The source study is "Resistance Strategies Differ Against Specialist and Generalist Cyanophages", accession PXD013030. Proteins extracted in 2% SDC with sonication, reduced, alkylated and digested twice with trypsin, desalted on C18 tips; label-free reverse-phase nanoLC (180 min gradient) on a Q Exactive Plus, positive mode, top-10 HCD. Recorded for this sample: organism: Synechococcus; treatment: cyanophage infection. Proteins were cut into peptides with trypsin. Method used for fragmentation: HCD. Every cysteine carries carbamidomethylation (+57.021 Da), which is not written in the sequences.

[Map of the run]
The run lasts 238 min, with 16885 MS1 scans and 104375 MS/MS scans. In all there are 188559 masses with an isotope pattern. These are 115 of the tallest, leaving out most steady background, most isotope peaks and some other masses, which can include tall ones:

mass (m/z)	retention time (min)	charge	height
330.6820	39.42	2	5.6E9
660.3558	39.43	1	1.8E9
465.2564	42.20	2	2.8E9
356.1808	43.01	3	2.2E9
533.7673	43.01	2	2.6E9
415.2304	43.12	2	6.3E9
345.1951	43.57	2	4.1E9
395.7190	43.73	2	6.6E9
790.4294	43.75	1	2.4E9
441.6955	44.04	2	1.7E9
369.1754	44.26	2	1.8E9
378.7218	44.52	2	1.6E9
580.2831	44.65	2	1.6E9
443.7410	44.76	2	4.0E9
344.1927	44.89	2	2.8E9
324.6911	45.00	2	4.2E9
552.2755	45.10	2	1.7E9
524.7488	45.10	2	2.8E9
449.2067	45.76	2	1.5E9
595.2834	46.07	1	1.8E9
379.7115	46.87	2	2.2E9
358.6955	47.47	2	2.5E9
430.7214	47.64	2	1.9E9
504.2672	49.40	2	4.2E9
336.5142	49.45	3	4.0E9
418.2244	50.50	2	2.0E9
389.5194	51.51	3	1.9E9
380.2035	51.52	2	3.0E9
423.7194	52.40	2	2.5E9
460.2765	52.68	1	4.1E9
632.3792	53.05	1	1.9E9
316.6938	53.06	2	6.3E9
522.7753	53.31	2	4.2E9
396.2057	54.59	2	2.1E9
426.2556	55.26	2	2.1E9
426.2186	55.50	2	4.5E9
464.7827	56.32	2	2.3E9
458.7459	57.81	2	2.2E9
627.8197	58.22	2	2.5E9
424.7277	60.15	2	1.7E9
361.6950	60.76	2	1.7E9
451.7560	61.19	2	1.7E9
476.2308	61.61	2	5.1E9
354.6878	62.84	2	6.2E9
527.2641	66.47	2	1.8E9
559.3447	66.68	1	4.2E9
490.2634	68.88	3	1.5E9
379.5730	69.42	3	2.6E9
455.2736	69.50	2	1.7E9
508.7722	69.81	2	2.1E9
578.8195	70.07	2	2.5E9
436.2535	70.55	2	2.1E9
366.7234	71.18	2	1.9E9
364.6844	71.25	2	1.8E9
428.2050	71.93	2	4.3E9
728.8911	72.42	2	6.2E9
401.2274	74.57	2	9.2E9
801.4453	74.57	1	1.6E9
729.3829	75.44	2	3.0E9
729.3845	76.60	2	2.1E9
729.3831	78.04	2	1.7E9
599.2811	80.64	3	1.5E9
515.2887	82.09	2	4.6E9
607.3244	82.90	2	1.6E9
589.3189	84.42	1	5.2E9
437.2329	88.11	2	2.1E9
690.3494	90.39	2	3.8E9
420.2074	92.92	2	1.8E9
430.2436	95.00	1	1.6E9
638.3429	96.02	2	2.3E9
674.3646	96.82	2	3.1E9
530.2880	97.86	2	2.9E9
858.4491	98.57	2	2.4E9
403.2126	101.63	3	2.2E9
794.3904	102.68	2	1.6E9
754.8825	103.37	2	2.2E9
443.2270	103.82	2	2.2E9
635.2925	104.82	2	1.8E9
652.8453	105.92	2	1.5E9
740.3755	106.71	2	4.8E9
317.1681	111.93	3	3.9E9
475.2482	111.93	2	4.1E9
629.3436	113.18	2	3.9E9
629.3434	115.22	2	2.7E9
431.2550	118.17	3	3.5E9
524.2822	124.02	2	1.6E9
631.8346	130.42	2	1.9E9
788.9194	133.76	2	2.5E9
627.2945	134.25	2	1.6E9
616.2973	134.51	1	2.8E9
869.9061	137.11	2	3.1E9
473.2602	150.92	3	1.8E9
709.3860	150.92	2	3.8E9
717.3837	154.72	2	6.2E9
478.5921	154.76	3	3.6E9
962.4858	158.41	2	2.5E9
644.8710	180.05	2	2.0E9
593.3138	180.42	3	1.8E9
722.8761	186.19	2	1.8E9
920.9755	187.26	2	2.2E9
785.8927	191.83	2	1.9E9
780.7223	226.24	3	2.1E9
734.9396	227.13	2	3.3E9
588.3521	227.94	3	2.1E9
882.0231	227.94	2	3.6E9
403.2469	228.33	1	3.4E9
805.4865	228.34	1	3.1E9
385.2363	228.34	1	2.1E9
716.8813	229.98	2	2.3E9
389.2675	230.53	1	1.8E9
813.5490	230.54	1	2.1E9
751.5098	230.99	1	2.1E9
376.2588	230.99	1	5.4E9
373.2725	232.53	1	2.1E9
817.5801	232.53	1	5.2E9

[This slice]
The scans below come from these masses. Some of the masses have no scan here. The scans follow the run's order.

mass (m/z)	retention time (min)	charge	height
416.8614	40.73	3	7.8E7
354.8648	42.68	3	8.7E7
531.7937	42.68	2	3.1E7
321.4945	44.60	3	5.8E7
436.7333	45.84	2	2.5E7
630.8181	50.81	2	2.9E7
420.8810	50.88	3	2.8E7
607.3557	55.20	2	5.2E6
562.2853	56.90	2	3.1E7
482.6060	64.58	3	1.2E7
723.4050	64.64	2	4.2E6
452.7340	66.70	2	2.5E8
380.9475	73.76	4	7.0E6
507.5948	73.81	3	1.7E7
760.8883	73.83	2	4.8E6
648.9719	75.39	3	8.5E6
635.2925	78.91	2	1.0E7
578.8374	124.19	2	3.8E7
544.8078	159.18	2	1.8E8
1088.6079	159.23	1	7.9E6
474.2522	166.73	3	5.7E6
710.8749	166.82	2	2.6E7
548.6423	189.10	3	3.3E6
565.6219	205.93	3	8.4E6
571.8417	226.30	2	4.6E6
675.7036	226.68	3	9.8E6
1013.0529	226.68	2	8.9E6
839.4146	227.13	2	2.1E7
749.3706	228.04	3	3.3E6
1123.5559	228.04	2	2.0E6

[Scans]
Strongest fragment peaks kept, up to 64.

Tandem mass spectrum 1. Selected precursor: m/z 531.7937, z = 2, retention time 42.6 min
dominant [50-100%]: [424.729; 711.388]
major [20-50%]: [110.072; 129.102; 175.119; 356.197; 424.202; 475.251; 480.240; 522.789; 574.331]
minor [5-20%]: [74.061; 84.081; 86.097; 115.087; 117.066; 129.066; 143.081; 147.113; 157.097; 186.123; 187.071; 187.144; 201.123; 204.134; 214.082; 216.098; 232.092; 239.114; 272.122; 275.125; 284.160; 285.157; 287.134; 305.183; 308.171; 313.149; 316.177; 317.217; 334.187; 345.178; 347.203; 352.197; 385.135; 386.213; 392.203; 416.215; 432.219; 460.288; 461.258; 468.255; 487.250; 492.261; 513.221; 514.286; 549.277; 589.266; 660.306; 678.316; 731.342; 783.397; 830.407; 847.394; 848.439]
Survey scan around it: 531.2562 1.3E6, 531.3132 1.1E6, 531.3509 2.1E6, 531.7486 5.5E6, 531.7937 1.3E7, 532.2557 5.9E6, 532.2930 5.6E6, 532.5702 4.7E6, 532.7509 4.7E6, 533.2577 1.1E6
Peak labels: 175.119 (y1 +R); 347.203 (y3 +AT); 460.288 (y4 +L); 574.331 (y5 +N); 711.388 (y6 +H); 356.197 (y6++); 424.729 (y7++ +H); 475.251 (y8++ +T); 352.197 (b3 +LTH); 416.215 (y7-NH3++); 334.187 (b3-H2O); 187.144 (a2); 522.789 (parent-H2O++); 239.114 (internal TH); 275.125 (internal HH); 74.061 (T immonium); 86.097 (L/I immonium); 110.072 (H immonium)
Candidate: LTHHNLATR
ID confidence: 99%

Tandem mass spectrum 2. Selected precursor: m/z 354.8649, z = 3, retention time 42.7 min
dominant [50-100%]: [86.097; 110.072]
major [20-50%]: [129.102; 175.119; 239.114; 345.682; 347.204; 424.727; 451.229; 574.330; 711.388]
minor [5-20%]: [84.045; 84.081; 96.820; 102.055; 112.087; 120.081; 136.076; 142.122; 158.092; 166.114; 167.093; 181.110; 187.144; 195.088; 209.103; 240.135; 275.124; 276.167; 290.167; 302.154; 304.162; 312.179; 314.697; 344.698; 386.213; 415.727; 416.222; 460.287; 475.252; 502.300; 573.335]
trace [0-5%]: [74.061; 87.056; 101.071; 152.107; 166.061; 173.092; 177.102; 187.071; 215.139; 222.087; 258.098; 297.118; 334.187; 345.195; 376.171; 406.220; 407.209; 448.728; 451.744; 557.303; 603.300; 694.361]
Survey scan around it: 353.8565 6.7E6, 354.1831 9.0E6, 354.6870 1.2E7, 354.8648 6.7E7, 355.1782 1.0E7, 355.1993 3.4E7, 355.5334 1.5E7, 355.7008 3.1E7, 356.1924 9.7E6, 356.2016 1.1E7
The same neutral mass as scan 1, in a different charge state and at about the same time. Shared peaks include that scan's y1, y3, y4, y5, y6, y7++ and y8++.
Peak labels: 175.119 (y1 +R); 276.167 (y2 +T); 347.204 (y3 +A); 460.287 (y4 +L); 574.330 (y5 +N); 711.388 (y6 +H); 424.727 (y7++ +H); 475.252 (y8++ +T); 215.139 (b2 +LT); 603.300 (b5 +HHN); 302.154 (b5++); 158.092 (y1-NH3); 557.303 (y5-NH3); 694.361 (y6-NH3); 415.727 (y7-H2O++); 334.187 (b3-H2O); 187.144 (a2); 173.092 (internal AT); 239.114 (internal TH); 275.124 (internal HH); 376.171 (internal THH); 74.061 (T immonium); 86.097 (L/I immonium); 87.056 (N immonium); 110.072 (H immonium); 112.087 (R-NH3 immonium)
Candidate: LTHHNLATR
ID confidence: 99%

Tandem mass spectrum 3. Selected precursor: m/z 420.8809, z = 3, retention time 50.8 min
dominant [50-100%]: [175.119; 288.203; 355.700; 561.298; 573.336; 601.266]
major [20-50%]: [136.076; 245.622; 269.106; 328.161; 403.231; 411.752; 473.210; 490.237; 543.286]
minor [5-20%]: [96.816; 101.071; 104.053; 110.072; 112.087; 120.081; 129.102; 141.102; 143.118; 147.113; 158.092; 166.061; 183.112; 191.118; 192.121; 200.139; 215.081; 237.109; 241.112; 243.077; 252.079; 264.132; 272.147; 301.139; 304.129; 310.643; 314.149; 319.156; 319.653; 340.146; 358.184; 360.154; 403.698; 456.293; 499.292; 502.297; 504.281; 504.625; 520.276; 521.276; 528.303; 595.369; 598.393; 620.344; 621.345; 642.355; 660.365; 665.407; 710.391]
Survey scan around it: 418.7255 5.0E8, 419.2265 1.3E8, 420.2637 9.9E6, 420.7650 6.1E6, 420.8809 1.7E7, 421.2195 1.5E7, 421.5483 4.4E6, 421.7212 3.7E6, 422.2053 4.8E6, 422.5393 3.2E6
Peak labels: 175.119 (y1 +R); 288.203 (y2 +L); 403.231 (y3 +D); 504.281 (y4 +T); 561.298 (y5 +G); 660.365 (y6 +V); 358.184 (b3 +SRN); 473.210 (b4 +D); 237.109 (b4++); 601.266 (b5 +Q); 301.139 (b5++); 158.092 (y1-NH3); 543.286 (y5-H2O); 272.147 (y5-H2O++); 642.355 (y6-H2O); 101.071 (Q immonium); 112.087 (R-NH3 immonium)
Candidate: SRNDQVGTDLR
ID confidence: 99%

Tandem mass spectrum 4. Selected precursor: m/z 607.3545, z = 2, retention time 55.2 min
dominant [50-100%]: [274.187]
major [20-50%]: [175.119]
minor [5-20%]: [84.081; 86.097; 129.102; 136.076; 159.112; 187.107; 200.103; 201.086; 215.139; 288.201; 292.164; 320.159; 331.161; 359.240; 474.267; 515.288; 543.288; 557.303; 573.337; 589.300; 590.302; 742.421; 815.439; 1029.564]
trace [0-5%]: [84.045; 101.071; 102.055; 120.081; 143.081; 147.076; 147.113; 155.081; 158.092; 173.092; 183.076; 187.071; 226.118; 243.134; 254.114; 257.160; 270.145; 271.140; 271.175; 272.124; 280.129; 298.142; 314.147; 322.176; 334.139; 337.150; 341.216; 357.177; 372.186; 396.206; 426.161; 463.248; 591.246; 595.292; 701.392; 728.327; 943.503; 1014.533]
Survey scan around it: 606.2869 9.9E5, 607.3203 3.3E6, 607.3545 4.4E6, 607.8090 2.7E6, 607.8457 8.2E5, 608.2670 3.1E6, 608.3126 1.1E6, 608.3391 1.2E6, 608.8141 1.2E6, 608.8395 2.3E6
Peak labels: none
Candidate: unidentified

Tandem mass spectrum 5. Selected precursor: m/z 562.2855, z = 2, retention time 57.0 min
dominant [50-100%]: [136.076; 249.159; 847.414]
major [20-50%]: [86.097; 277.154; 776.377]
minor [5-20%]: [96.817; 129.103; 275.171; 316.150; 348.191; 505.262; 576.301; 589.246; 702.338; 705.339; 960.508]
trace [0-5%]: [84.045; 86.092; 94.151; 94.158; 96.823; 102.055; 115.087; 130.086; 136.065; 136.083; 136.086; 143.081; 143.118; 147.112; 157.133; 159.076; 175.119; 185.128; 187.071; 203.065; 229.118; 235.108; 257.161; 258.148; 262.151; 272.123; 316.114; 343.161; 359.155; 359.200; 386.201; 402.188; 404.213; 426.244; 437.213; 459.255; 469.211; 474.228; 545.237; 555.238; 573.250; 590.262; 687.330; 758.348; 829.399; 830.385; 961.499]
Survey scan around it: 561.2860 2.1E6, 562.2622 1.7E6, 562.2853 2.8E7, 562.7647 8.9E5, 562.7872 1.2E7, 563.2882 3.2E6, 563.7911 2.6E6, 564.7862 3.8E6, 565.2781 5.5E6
Peak labels: none
Candidate: no confident match

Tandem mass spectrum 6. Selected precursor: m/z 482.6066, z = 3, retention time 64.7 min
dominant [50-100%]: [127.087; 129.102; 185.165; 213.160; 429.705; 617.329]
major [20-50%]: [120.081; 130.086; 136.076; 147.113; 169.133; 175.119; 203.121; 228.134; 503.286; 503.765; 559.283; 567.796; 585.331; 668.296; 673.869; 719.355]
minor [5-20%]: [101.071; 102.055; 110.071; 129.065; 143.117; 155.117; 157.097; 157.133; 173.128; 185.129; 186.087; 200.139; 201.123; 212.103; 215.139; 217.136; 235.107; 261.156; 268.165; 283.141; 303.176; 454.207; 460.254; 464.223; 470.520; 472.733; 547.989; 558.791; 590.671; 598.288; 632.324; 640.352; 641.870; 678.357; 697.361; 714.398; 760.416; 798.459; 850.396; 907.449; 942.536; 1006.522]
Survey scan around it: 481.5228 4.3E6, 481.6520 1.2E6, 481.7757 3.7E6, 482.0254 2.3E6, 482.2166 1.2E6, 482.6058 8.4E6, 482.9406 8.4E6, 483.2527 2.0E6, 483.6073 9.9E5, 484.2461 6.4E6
Peak labels: 147.113 (y1 +K); 503.286 (y5); 632.324 (y6 +E); 760.416 (y7 +K); 907.449 (y8 +M(ox)); 1006.522 (y9 +V); 503.765 (y9++); 567.796 (y10++ +Q); 617.329 (y11++ +V); 673.869 (y12++ +L); 213.160 (b2 +VL); 129.102 (y1-H2O); 130.086 (y1-NH3); 558.791 (y10-H2O++); 559.283 (y10-NH3++); 585.331 (y11-CH4SO++); 641.870 (y12-CH4SO++); 185.165 (a2); 101.071 (Q immonium); 102.055 (E immonium)
Candidate: VLVQVM(ox)KEPTGTK
ID confidence: 99%

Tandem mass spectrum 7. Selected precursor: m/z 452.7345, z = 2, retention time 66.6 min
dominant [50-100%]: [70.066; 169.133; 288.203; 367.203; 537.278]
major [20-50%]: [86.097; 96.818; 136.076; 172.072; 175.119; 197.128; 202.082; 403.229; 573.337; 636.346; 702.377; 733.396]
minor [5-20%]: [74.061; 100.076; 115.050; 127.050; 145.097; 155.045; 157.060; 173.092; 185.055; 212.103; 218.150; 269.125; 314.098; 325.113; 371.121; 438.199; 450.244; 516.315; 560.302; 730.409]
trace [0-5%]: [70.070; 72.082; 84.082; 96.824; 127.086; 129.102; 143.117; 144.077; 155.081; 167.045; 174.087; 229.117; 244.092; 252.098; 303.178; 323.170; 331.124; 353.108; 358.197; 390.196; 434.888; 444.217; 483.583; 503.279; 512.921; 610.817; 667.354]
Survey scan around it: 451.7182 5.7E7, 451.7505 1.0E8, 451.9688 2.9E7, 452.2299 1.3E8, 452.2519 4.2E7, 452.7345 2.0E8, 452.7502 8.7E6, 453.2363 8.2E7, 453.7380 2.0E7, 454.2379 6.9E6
Peak labels: 175.119 (y1 +R); 303.178 (y2 +Q); 450.244 (y3 +F); 537.278 (y4 +S); 636.346 (y5 +V); 733.396 (y6 +P); 367.203 (y6++); 172.072 (b2 +GN); 269.125 (b3 +P); 358.197 (y6-H2O++); 155.045 (b2-NH3); 252.098 (b3-NH3); 438.199 (b5-NH3); 144.077 (a2); 444.217 (parent-NH3++); 70.066 (P immonium); 72.082 (V immonium)
Candidate: GNPVSFQR
ID confidence: 99%

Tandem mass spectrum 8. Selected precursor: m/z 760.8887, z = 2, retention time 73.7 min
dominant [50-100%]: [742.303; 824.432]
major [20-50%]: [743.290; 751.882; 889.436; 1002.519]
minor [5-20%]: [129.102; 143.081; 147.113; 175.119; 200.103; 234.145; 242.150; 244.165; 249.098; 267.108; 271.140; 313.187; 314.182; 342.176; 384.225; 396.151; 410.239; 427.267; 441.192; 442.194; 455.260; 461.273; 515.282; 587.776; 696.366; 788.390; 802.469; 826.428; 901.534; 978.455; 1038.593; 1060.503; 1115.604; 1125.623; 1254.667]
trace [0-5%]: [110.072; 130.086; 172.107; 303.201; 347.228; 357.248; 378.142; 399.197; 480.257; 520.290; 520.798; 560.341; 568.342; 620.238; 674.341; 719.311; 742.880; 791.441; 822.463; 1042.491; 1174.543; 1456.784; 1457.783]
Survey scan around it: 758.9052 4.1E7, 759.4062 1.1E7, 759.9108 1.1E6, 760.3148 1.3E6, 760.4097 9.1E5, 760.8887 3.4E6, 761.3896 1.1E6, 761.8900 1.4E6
Peak labels: 147.113 (y1 +K); 234.145 (y2 +S); 347.228 (y3 +L); 461.273 (y4 +N); 560.341 (y5 +V); 802.469 (y7 +EI); 901.534 (y8 +V); 1038.593 (y9 +H); 1125.623 (y10 +S); 1254.667 (y11 +E); 696.366 (y12++ +H); 267.108 (b2 +EH); 396.151 (b3 +E); 620.238 (b5 +SH); 719.311 (b6 +V); 1060.503 (b9 +EIV); 1174.543 (b10 +N); 587.776 (b10++); 129.102 (y1-H2O); 130.086 (y1-NH3); 249.098 (b2-H2O); 378.142 (b3-H2O); 1042.491 (b9-H2O); 751.882 (parent-H2O++); 110.072 (H immonium)
Candidate: EHESHVEIVNLSK
ID confidence: 99%

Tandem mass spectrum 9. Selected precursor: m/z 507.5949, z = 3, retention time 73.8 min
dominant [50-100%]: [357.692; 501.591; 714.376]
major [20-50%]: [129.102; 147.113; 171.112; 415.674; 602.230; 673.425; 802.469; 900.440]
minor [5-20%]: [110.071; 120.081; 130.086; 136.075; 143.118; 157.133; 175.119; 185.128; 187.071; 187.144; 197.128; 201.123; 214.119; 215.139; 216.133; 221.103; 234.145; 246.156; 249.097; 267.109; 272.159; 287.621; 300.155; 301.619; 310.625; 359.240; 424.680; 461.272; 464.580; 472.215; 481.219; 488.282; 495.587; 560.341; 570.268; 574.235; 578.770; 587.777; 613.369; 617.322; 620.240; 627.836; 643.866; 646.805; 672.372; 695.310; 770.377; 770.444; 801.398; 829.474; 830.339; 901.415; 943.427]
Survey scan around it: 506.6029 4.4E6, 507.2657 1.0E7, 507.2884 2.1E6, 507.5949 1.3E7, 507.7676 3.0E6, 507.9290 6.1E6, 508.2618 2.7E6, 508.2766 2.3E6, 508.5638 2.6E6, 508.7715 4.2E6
Same neutral mass as scan 8, in a different charge state and at about the same time. The peaks in common include that scan's b2, b5, b10++, y1, y2, y4, y5 and y7.
Peak labels: 147.113 (y1 +K); 234.145 (y2 +S); 461.272 (y4 +NL); 560.341 (y5 +V); 673.425 (y6 +I); 802.469 (y7 +E); 627.836 (y11++); 464.580 (y12+++ +H); 267.109 (b2 +EH); 620.240 (b5 +ESH); 310.625 (b5++); 424.680 (b7++ +VE); 481.219 (b8++ +I); 587.777 (b10++ +VN); 129.102 (y1-H2O); 130.086 (y1-NH3); 216.133 (y2-H2O); 272.159 (y5-NH3++); 249.097 (b2-H2O); 602.230 (b5-H2O); 301.619 (b5-H2O++); 830.339 (b7-H2O); 415.674 (b7-H2O++); 943.427 (b8-H2O); 472.215 (b8-H2O++); 578.770 (b10-H2O++); 501.591 (parent-H2O+++); 201.123 (internal LS); 214.119 (internal VN); 110.071 (H immonium)
Candidate: EHESHVEIVNLSK
ID confidence: 99%

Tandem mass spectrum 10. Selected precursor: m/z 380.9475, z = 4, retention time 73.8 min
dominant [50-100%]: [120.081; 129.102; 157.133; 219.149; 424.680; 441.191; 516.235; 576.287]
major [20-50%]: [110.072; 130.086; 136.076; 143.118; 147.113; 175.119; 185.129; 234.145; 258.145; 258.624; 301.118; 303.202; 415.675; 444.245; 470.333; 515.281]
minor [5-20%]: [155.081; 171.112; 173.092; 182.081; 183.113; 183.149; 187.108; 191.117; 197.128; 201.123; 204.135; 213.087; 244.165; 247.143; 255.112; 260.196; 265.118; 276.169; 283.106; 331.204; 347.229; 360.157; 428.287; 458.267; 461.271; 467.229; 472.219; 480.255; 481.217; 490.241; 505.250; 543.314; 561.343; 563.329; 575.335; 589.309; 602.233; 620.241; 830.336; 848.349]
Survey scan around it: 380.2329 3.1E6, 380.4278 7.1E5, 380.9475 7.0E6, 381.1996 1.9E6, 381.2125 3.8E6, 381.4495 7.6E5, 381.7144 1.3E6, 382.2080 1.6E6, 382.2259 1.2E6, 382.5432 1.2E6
Same neutral mass as scan 8, at another charge and at about the same time. Recurring here: scan 8's b5, y1, y2, y3 and y4.
Peak labels: 147.113 (y1 +K); 234.145 (y2 +S); 347.229 (y3 +L); 461.271 (y4 +N); 620.241 (b5); 360.157 (b6++ +V); 848.349 (b7 +E); 424.680 (b7++); 481.217 (b8++ +I); 129.102 (y1-H2O); 130.086 (y1-NH3); 444.245 (y4-NH3); 543.314 (y5-NH3); 602.233 (b5-H2O); 830.336 (b7-H2O); 415.675 (b7-H2O++); 472.219 (b8-H2O++); 110.072 (H immonium)
Candidate: EHESHVEIVNLSK
ID confidence: 99%

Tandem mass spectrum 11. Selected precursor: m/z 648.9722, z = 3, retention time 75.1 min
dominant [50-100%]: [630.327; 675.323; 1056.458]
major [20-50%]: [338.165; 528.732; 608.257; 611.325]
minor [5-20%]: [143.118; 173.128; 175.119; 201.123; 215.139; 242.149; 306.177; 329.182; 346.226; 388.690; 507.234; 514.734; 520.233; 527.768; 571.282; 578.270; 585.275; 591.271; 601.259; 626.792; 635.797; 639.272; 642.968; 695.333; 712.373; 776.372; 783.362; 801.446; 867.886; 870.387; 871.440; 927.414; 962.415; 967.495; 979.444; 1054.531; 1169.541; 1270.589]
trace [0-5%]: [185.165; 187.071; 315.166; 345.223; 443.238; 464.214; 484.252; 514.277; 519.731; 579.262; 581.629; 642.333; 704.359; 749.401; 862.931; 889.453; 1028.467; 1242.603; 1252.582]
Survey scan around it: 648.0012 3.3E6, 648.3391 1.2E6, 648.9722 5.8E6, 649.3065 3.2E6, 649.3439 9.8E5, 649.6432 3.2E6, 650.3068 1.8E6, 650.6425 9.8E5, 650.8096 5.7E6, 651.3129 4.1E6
Peak labels: 175.119 (y1 +R); 507.234 (y4 +GM(ox)Q); 578.270 (y5 +A); 675.323 (y6 +P); 338.165 (y6++); 776.372 (y7 +T); 388.690 (y7++); 889.453 (y8 +L); 571.282 (b5); 783.362 (b7 +PD); 870.387 (b8 +S); 927.414 (b9 +G); 464.214 (b9++); 1056.458 (b10 +E); 528.732 (b10++); 1169.541 (b11 +L); 585.275 (b11++); 1270.589 (b12 +T); 635.797 (b12++); 443.238 (y4-CH4SO); 611.325 (y6-CH4SO); 712.373 (y7-CH4SO); 871.440 (y8-H2O); 519.731 (b10-H2O++); 1252.582 (b12-H2O); 626.792 (b12-H2O++); 143.118 (a2); 1028.467 (a10); 642.968 (parent-H2O+++); 187.071 (internal GE); 215.139 (internal LT); 520.233 (b10-H2O++ 13C)
Candidate: LGERDPDSGELTPAGM(ox)QR
ID confidence: 99%

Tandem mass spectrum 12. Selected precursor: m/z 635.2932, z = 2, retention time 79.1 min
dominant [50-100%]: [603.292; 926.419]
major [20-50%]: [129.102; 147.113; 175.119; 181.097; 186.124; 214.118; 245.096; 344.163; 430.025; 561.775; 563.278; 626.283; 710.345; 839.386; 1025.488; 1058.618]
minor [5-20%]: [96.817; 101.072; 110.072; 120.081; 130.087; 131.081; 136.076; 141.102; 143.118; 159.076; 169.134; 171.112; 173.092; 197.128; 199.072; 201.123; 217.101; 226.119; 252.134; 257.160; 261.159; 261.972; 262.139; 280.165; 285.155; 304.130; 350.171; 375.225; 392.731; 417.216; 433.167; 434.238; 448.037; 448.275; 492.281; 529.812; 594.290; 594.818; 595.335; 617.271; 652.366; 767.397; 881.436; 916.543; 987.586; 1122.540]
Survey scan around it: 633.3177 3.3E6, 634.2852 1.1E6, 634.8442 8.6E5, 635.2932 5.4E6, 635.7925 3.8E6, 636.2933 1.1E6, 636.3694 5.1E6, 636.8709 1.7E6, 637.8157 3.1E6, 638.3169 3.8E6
Peak labels: 175.119 (y1 +R); 434.238 (y4 +ATS); 563.278 (y5 +E); 710.345 (y6 +F); 839.386 (y7 +E); 926.419 (y8 +S); 1025.488 (y9 +V); 1122.540 (y10 +P); 561.775 (y10++); 245.096 (b2 +M(ox)P); 344.163 (b3 +V); 181.097 (b2-CH4SO); 280.165 (b3-CH4SO); 217.101 (a2); 603.292 (parent-CH4SO++); 626.283 (parent-H2O++); 120.081 (F immonium)
Candidate: M(ox)PVSEFEATSR
ID confidence: 99%

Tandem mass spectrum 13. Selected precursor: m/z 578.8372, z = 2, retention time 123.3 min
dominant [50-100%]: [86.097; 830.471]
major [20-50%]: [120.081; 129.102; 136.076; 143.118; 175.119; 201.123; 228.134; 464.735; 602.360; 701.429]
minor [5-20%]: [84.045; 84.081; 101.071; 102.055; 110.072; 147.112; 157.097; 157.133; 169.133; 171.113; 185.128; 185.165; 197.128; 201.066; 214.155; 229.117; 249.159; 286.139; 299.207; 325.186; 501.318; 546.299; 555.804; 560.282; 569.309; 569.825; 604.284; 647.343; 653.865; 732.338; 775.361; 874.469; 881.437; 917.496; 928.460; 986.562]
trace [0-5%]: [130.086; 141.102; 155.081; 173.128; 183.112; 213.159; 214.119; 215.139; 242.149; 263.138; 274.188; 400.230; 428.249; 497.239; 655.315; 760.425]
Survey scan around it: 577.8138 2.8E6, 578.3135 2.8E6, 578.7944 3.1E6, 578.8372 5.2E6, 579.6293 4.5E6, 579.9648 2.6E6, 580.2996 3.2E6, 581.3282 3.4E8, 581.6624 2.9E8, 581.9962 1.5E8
Peak labels: 175.119 (y1 +R); 274.188 (y2 +V); 501.318 (y4 +QV); 602.360 (y5 +T); 701.429 (y6 +V); 830.471 (y7 +E); 986.562 (y9 +GV); 171.113 (b2 +GL); 228.134 (b3 +G); 143.118 (a2); 286.139 (internal GVE); 428.249 (internal VTQV); 84.045 (E-H2O immonium); 86.097 (L/I immonium); 101.071 (Q immonium); 102.055 (E immonium)
Candidate: GLGVEVTQVVR
ID confidence: 99%

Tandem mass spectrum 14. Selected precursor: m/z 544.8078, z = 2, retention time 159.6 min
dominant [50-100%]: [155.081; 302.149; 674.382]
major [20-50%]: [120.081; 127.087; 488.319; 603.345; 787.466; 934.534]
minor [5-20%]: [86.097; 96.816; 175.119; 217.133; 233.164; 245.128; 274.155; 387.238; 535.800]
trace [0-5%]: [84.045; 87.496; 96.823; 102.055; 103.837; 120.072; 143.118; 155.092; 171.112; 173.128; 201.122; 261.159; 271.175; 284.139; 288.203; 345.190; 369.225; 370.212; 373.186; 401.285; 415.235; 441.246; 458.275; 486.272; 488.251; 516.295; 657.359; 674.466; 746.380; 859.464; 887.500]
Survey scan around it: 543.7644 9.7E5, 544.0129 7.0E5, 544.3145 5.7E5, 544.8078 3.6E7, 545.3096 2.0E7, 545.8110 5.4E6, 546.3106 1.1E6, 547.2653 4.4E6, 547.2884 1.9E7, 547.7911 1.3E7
Peak labels: 175.119 (y1 +R); 288.203 (y2 +L); 401.285 (y3 +L); 488.319 (y4 +S); 603.345 (y5 +D); 674.382 (y6 +A); 787.466 (y7 +I); 934.534 (y8 +F); 516.295 (y9++ +P); 155.081 (b2 +GP); 302.149 (b3 +F); 415.235 (b4 +I); 486.272 (b5 +A); 271.175 (y2-NH3); 657.359 (y6-NH3); 284.139 (b3-H2O); 127.087 (a2); 274.155 (a3); 387.238 (a4); 458.275 (a5); 535.800 (parent-H2O++); 173.128 (internal SL-CO); 201.122 (internal SL); 217.133 (internal PF-CO); 233.164 (internal FI-CO); 245.128 (internal PF); 261.159 (internal FI); 86.097 (L/I immonium); 120.081 (F immonium)
Candidate: GPFIADSLLR
ID confidence: 99%

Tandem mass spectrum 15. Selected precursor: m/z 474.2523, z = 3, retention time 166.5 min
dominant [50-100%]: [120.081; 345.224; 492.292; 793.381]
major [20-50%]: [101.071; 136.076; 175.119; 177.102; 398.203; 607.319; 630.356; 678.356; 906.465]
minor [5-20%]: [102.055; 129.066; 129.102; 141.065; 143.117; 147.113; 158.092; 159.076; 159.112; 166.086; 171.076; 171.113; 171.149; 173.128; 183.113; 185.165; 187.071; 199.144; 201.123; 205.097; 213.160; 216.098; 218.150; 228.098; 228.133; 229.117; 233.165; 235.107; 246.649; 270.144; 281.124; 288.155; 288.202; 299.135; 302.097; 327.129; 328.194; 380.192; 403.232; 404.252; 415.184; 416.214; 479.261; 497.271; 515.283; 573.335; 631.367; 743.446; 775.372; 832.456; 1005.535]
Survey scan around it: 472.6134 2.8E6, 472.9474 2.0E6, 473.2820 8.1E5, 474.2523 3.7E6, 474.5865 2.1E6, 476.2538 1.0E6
Peak labels: 175.119 (y1 +R); 288.202 (y2 +L); 345.224 (y3 +G); 492.292 (y4 +F); 246.649 (y4++); 607.319 (y5 +D); 678.356 (y6 +A); 793.381 (y7 +D); 906.465 (y8 +L); 1005.535 (y9 +V); 129.066 (b2 +GA); 216.098 (b3 +S); 416.214 (b5 +TV); 515.283 (b6 +V); 158.092 (y1-NH3); 328.194 (y3-NH3); 775.372 (y7-H2O); 299.135 (b4-H2O); 398.203 (b5-H2O); 497.271 (b6-H2O); 101.071 (a2); 141.065 (internal AS-H2O); 143.117 (internal GL-CO); 159.076 (internal AS); 171.113 (internal GL); 171.149 (internal VV-CO); 173.128 (internal TV-CO); 177.102 (internal FG-CO); 183.113 (internal TV-H2O); 185.165 (internal VL-CO); 187.071 (internal DA); 199.144 (internal VV); 201.123 (internal TV); 205.097 (internal FG); 213.160 (internal VL); 229.117 (internal LD); 270.144 (internal STV-H2O); 288.155 (internal STV); 302.097 (internal DAD); 415.184 (internal LDAD); 120.081 (F immonium)
Candidate: GASTVVLDADFGLR
ID confidence: 99%

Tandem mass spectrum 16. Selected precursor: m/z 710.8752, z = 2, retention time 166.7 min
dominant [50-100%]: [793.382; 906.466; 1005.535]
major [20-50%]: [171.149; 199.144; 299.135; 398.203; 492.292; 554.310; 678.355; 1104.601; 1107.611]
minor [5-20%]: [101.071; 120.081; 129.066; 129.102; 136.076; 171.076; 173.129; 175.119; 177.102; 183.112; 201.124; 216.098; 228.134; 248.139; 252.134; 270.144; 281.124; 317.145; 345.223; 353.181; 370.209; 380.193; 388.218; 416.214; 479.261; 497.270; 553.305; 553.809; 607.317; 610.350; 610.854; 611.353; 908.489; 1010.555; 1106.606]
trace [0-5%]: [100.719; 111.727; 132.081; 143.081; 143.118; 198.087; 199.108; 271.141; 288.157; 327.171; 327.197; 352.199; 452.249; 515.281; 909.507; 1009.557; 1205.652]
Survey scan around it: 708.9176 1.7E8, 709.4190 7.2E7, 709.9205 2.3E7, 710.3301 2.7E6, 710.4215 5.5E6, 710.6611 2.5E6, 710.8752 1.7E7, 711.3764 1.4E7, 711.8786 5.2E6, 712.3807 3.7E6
The same neutral mass as scan 15, in a different charge state and at about the same time. The peaks in common include that scan's y1, y3, y4, y5, y6, y7, y8 and y9.
Peak labels: 175.119 (y1 +R); 345.223 (y3 +GL); 492.292 (y4 +F); 607.317 (y5 +D); 678.355 (y6 +A); 793.382 (y7 +D); 906.466 (y8 +L); 1005.535 (y9 +V); 1104.601 (y10 +V); 1205.652 (y11 +T); 129.066 (b2 +GA); 216.098 (b3 +S); 317.145 (b4 +T); 416.214 (b5 +V); 515.281 (b6 +V); 198.087 (b3-H2O); 299.135 (b4-H2O); 398.203 (b5-H2O); 497.270 (b6-H2O); 610.350 (b7-H2O); 101.071 (a2); 388.218 (a5); 171.149 (internal VV-CO); 173.129 (internal TV-CO); 183.112 (internal TV-H2O); 199.144 (internal VV); 201.124 (internal TV); 270.144 (internal STV-H2O); 288.157 (internal STV); 120.081 (F immonium)
Candidate: GASTVVLDADFGLR
ID confidence: 99%

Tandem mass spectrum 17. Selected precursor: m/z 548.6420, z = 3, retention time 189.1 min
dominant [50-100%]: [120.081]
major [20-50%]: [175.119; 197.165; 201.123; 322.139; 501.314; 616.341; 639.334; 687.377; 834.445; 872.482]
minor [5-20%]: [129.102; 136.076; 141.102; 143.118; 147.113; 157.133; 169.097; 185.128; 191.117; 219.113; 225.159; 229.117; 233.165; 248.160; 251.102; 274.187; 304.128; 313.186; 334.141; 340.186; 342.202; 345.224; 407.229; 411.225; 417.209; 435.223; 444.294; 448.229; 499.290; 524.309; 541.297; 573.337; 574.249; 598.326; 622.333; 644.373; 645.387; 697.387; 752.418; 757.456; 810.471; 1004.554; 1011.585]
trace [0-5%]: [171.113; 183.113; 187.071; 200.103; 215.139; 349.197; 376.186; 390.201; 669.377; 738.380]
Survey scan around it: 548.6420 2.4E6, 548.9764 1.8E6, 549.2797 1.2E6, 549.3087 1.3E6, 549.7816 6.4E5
Peak labels: 175.119 (y1 +R); 274.187 (y2 +V); 345.224 (y3 +A); 444.294 (y4 +V); 501.314 (y5 +G); 616.341 (y6 +D); 687.377 (y7 +A); 834.445 (y8 +F); 1004.554 (y10 +GL); 229.117 (b2 +VE); 342.202 (b3 +L); 541.297 (b5 +AQ); 697.387 (b7 +VG); 810.471 (b8 +L); 598.326 (y6-H2O); 201.123 (a2); 143.118 (internal GL-CO); 157.133 (internal LA-CO); 171.113 (internal GL); 185.128 (internal LA); 187.071 (internal AD); 191.117 (internal FA-CO); 200.103 (internal AQ); 219.113 (internal FA); 313.186 (internal LAQ); 334.141 (internal FAD); 120.081 (F immonium)
Candidate: VELAQVGLFADGVAVR
ID confidence: 99%

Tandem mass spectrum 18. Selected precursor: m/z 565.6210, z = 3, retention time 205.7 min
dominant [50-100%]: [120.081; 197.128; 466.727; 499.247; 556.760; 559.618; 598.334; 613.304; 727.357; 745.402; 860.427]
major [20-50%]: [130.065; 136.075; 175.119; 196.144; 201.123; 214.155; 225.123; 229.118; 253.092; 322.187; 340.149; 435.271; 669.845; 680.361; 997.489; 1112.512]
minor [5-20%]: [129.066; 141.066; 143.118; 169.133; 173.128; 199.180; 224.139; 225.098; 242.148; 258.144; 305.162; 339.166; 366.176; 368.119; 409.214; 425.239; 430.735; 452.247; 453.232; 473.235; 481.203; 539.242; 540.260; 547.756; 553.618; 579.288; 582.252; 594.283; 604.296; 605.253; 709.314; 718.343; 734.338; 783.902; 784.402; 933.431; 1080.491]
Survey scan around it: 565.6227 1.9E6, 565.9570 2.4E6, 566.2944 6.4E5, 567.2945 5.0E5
Peak labels: 175.119 (y1 +R); 322.187 (y2 +F); 435.271 (y3 +L); 598.334 (y4 +Y); 745.402 (y5 +F); 860.427 (y6 +D); 997.489 (y7 +H); 499.247 (y7++); 1112.512 (y8 +D); 556.760 (y8++); 613.304 (y9++ +I); 669.845 (y10++ +L); 727.357 (y11++ +D); 783.902 (y12++ +L); 242.148 (b2 +QL); 305.162 (y2-NH3); 547.756 (y8-H2O++); 604.296 (y9-H2O++); 224.139 (b2-H2O); 225.123 (b2-NH3); 339.166 (b3-H2O); 340.149 (b3-NH3); 452.247 (b4-H2O); 453.232 (b4-NH3); 680.361 (b6-H2O); 409.214 (b7-H2O++); 933.431 (b8-NH3); 466.727 (b8-H2O++); 1080.491 (b9-NH3); 540.260 (b9-H2O++); 214.155 (a2); 559.618 (parent-H2O+++); 201.123 (internal LD-CO); 225.098 (internal DH-CO); 229.118 (internal LD); 253.092 (internal DH); 366.176 (internal IDH); 368.119 (internal DHD); 481.203 (internal IDHD); 120.081 (F immonium); 136.075 (Y immonium); 784.402 (y12++ 13C)
Candidate: QLDLIDHDFYLFR
ID confidence: 99%

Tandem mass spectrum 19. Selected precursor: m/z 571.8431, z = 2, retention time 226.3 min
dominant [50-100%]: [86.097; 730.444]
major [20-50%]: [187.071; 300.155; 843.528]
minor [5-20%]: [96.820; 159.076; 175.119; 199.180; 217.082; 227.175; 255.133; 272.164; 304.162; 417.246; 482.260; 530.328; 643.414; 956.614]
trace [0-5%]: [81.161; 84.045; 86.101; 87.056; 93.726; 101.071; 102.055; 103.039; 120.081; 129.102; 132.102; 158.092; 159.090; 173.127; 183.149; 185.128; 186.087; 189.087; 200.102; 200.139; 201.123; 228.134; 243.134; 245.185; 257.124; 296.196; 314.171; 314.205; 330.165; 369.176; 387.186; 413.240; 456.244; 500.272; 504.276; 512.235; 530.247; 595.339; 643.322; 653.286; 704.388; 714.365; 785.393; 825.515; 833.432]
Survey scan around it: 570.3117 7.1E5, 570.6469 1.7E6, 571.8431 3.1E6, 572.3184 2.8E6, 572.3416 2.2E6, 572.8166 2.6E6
Peak labels: 175.119 (y1 +R); 304.162 (y2 +E); 417.246 (y3 +L); 530.328 (y4 +L); 643.414 (y5 +L); 730.444 (y6 +S); 843.528 (y7 +L); 956.614 (y8 +L); 187.071 (b2 +DA); 300.155 (b3 +L); 413.240 (b4 +L); 500.272 (b5 +S); 158.092 (y1-NH3); 825.515 (y7-H2O); 482.260 (b5-H2O); 595.339 (b6-H2O); 159.076 (a2); 272.164 (a3); 173.127 (internal LS-CO); 185.128 (internal AL); 199.180 (internal LL-CO); 201.123 (internal LS); 227.175 (internal LL); 243.134 (internal LE); 296.196 (internal LLS-H2O); 314.205 (internal LLS); 84.045 (E-H2O immonium); 86.097 (L/I immonium); 102.055 (E immonium)
Candidate: DALLSLLLER
ID confidence: 99%

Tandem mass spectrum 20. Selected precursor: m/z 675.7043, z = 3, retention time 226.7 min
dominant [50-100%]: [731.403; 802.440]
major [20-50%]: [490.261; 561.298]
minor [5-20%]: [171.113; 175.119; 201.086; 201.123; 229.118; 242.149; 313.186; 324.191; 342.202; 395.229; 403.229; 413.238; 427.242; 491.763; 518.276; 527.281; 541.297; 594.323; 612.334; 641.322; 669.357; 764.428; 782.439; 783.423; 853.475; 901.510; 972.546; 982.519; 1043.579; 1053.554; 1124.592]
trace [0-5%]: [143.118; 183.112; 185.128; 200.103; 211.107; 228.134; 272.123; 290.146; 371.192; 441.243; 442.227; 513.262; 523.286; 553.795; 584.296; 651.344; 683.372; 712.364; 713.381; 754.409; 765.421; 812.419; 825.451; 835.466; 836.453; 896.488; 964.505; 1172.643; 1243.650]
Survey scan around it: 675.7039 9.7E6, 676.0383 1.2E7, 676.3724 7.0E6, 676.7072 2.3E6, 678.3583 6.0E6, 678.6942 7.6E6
Peak labels: 175.119 (y1 +R); 290.146 (y2 +D); 403.229 (y3 +I); 490.261 (y4 +S); 561.298 (y5 +A); 731.403 (y7 +GL); 802.440 (y8 +A); 901.510 (y9 +V); 972.546 (y10 +A); 1043.579 (y11 +A); 229.118 (b2 +EV); 342.202 (b3 +L); 413.238 (b4 +A); 541.297 (b5 +Q); 612.334 (b6 +A); 669.357 (b7 +G); 782.439 (b8 +L); 853.475 (b9 +A); 982.519 (b10 +E); 1053.554 (b11 +A); 1124.592 (b12 +A); 211.107 (b2-H2O); 324.191 (b3-H2O); 395.229 (b4-H2O); 523.286 (b5-H2O); 594.323 (b6-H2O); 651.344 (b7-H2O); 764.428 (b8-H2O); 835.466 (b9-H2O); 836.453 (b9-NH3); 964.505 (b10-H2O); 201.123 (a2); 143.118 (internal GL-CO); 171.113 (internal GL); 185.128 (internal LA); 200.103 (internal AQ); 201.086 (internal AE); 228.134 (internal VAG); 242.149 (internal AGL); 272.123 (internal AEA); 313.186 (internal LAQ); 371.192 (internal GLAE)
Candidate: EVLAQAGLAEAAVAGLASIDR
ID confidence: 99%

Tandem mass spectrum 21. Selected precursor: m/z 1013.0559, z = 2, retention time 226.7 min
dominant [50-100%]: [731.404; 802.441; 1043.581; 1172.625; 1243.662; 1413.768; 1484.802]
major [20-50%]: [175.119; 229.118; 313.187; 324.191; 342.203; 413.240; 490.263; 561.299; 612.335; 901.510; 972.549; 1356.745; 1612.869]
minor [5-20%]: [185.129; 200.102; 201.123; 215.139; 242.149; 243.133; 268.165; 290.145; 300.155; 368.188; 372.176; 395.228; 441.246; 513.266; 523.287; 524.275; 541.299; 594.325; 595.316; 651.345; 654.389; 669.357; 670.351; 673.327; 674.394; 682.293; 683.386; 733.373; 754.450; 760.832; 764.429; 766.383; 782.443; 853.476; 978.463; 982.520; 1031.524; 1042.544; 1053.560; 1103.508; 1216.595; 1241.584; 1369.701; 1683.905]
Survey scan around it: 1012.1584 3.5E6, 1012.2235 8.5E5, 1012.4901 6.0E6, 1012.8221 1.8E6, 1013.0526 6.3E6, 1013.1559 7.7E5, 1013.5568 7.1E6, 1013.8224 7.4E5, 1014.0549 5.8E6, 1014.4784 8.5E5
The same neutral mass as scan 20, at another charge and at about the same time. The peaks in common include that scan's y2, y4, y5, y7, y8, y9, y10 and y11.
Peak labels: 175.119 (y1 +R); 290.145 (y2 +D); 490.263 (y4 +SI); 561.299 (y5 +A); 731.404 (y7 +GL); 802.441 (y8 +A); 901.510 (y9 +V); 972.549 (y10 +A); 1043.581 (y11 +A); 1172.625 (y12 +E); 1243.662 (y13 +A); 1356.745 (y14 +L); 1413.768 (y15 +G); 1484.802 (y16 +A); 1612.869 (y17 +Q); 1683.905 (y18 +A); 229.118 (b2 +EV); 342.203 (b3 +L); 413.240 (b4 +A); 541.299 (b5 +Q); 612.335 (b6 +A); 669.357 (b7 +G); 782.443 (b8 +L); 853.476 (b9 +A); 982.520 (b10 +E); 1053.560 (b11 +A); 324.191 (b3-H2O); 395.228 (b4-H2O); 523.287 (b5-H2O); 524.275 (b5-NH3); 594.325 (b6-H2O); 651.345 (b7-H2O); 764.429 (b8-H2O); 201.123 (a2); 754.450 (a8); 185.129 (internal LA); 200.102 (internal AQ); 242.149 (internal AGL); 313.187 (internal LAQ)
Candidate: EVLAQAGLAEAAVAGLASIDR
ID confidence: 99%

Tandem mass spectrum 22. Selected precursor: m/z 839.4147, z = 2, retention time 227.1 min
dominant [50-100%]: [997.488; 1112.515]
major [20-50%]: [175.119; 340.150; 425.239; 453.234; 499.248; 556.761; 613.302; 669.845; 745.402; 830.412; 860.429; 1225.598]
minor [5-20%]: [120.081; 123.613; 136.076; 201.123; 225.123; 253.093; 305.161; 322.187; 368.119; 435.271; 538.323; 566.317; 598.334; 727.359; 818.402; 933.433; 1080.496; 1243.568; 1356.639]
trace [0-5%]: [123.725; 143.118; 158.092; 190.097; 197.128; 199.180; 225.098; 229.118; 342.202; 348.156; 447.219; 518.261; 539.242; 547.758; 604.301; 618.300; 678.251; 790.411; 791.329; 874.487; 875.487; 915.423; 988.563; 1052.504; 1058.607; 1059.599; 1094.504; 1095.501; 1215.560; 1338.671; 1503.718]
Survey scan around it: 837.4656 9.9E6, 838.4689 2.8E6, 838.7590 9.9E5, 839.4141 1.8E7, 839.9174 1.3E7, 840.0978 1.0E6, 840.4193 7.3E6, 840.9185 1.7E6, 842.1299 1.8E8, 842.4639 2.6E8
Against scan 18, the neutral mass is about 17.03 Da lighter. Shared peaks include scan 18's y6, y7, y7++, y8, y8++, y9++, y10++ and y11++. Moved by the same mass: scan 18's b2 to 225.123.
Peak labels: 175.119 (y1 +R); 322.187 (y2 +F); 435.271 (y3 +L); 598.334 (y4 +Y); 745.402 (y5 +F); 860.429 (y6 +D); 997.488 (y7 +H); 499.248 (y7++); 1112.515 (y8 +D); 556.761 (y8++); 1225.598 (y9 +I); 613.302 (y9++); 1338.671 (y10 +L); 669.845 (y10++); 727.359 (y11++ +D); 225.123 (b2 +(pyro)-QL); 340.150 (b3 +D); 453.234 (b4 +L); 566.317 (b5 +I); 818.402 (b7 +DH); 933.433 (b8 +D); 1080.496 (b9 +F); 1243.568 (b10 +Y); 1356.639 (b11 +L); 1503.718 (b12 +F); 158.092 (y1-NH3); 305.161 (y2-NH3); 1094.504 (y8-H2O); 547.758 (y8-H2O++); 604.301 (y9-H2O++); 915.423 (b8-H2O); 197.128 (a2); 425.239 (a4); 538.323 (a5); 790.411 (a7); 1052.504 (a9); 1215.560 (a10); 830.412 (parent-H2O++); 201.123 (internal LD-CO); 225.098 (internal DH-CO); 229.118 (internal LD); 253.093 (internal DH); 342.202 (internal LDL); 368.119 (internal DHD); 120.081 (F immonium); 136.076 (Y immonium)
Candidate: (pyro)-QLDLIDHDFYLFR
ID confidence: 99%

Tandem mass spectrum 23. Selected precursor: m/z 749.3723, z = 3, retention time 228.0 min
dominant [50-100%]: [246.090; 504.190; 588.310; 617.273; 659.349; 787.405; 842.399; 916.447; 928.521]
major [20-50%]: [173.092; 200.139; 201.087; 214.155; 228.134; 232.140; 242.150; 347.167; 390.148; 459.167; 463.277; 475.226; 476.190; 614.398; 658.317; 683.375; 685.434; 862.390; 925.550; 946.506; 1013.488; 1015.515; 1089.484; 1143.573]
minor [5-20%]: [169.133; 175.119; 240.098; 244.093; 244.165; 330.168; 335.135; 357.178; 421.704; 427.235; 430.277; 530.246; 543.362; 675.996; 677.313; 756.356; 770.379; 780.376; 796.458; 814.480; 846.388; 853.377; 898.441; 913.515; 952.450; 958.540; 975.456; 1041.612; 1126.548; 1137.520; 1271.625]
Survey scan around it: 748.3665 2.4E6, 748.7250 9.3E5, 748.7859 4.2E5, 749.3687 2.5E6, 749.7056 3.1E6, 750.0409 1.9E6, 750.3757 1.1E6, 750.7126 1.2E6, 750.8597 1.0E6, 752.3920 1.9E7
Peak labels: 175.119 (y1 +R); 232.140 (y2 +G); 347.167 (y3 +D); 475.226 (y4 +Q); 588.310 (y5 +L); 659.349 (y6 +A); 787.405 (y7 +Q); 916.447 (y8 +E); 1015.515 (y9 +V); 1143.573 (y10 +Q); 1271.625 (y11 +Q); 201.087 (b2 +AE); 530.246 (b5 +TDL); 677.313 (b6 +F); 862.390 (b8 +NA); 770.379 (y7-NH3); 898.441 (y8-H2O); 1126.548 (y10-NH3); 173.092 (a2); 330.168 (internal TDL); 357.178 (internal QVE)
Candidate: AETDLFNALQQVEQALQDGR
ID confidence: 99%

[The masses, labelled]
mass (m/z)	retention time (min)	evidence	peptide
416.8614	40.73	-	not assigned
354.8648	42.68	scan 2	LTHHNLATR
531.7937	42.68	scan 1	LTHHNLATR
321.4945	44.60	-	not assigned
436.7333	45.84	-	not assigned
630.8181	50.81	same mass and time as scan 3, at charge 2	SRNDQVGTDLR
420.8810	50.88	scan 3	SRNDQVGTDLR
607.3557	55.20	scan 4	not assigned
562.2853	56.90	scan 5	not assigned
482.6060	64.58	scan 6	VLVQVM(ox)KEPTGTK
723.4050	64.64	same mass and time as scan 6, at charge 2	VLVQVM(ox)KEPTGTK
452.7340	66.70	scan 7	GNPVSFQR
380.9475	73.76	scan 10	EHESHVEIVNLSK
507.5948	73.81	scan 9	EHESHVEIVNLSK
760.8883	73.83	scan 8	EHESHVEIVNLSK
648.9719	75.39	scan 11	LGERDPDSGELTPAGM(ox)QR
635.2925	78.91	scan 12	M(ox)PVSEFEATSR
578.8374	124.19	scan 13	GLGVEVTQVVR
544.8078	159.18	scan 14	GPFIADSLLR
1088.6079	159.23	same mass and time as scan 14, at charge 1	GPFIADSLLR
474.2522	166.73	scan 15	GASTVVLDADFGLR
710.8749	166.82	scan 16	GASTVVLDADFGLR
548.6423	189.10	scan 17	VELAQVGLFADGVAVR
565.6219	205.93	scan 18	QLDLIDHDFYLFR
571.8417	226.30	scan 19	DALLSLLLER
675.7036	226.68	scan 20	EVLAQAGLAEAAVAGLASIDR
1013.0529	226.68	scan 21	EVLAQAGLAEAAVAGLASIDR
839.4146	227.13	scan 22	(pyro)-QLDLIDHDFYLFR
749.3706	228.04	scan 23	AETDLFNALQQVEQALQDGR
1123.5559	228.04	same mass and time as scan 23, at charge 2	AETDLFNALQQVEQALQDGR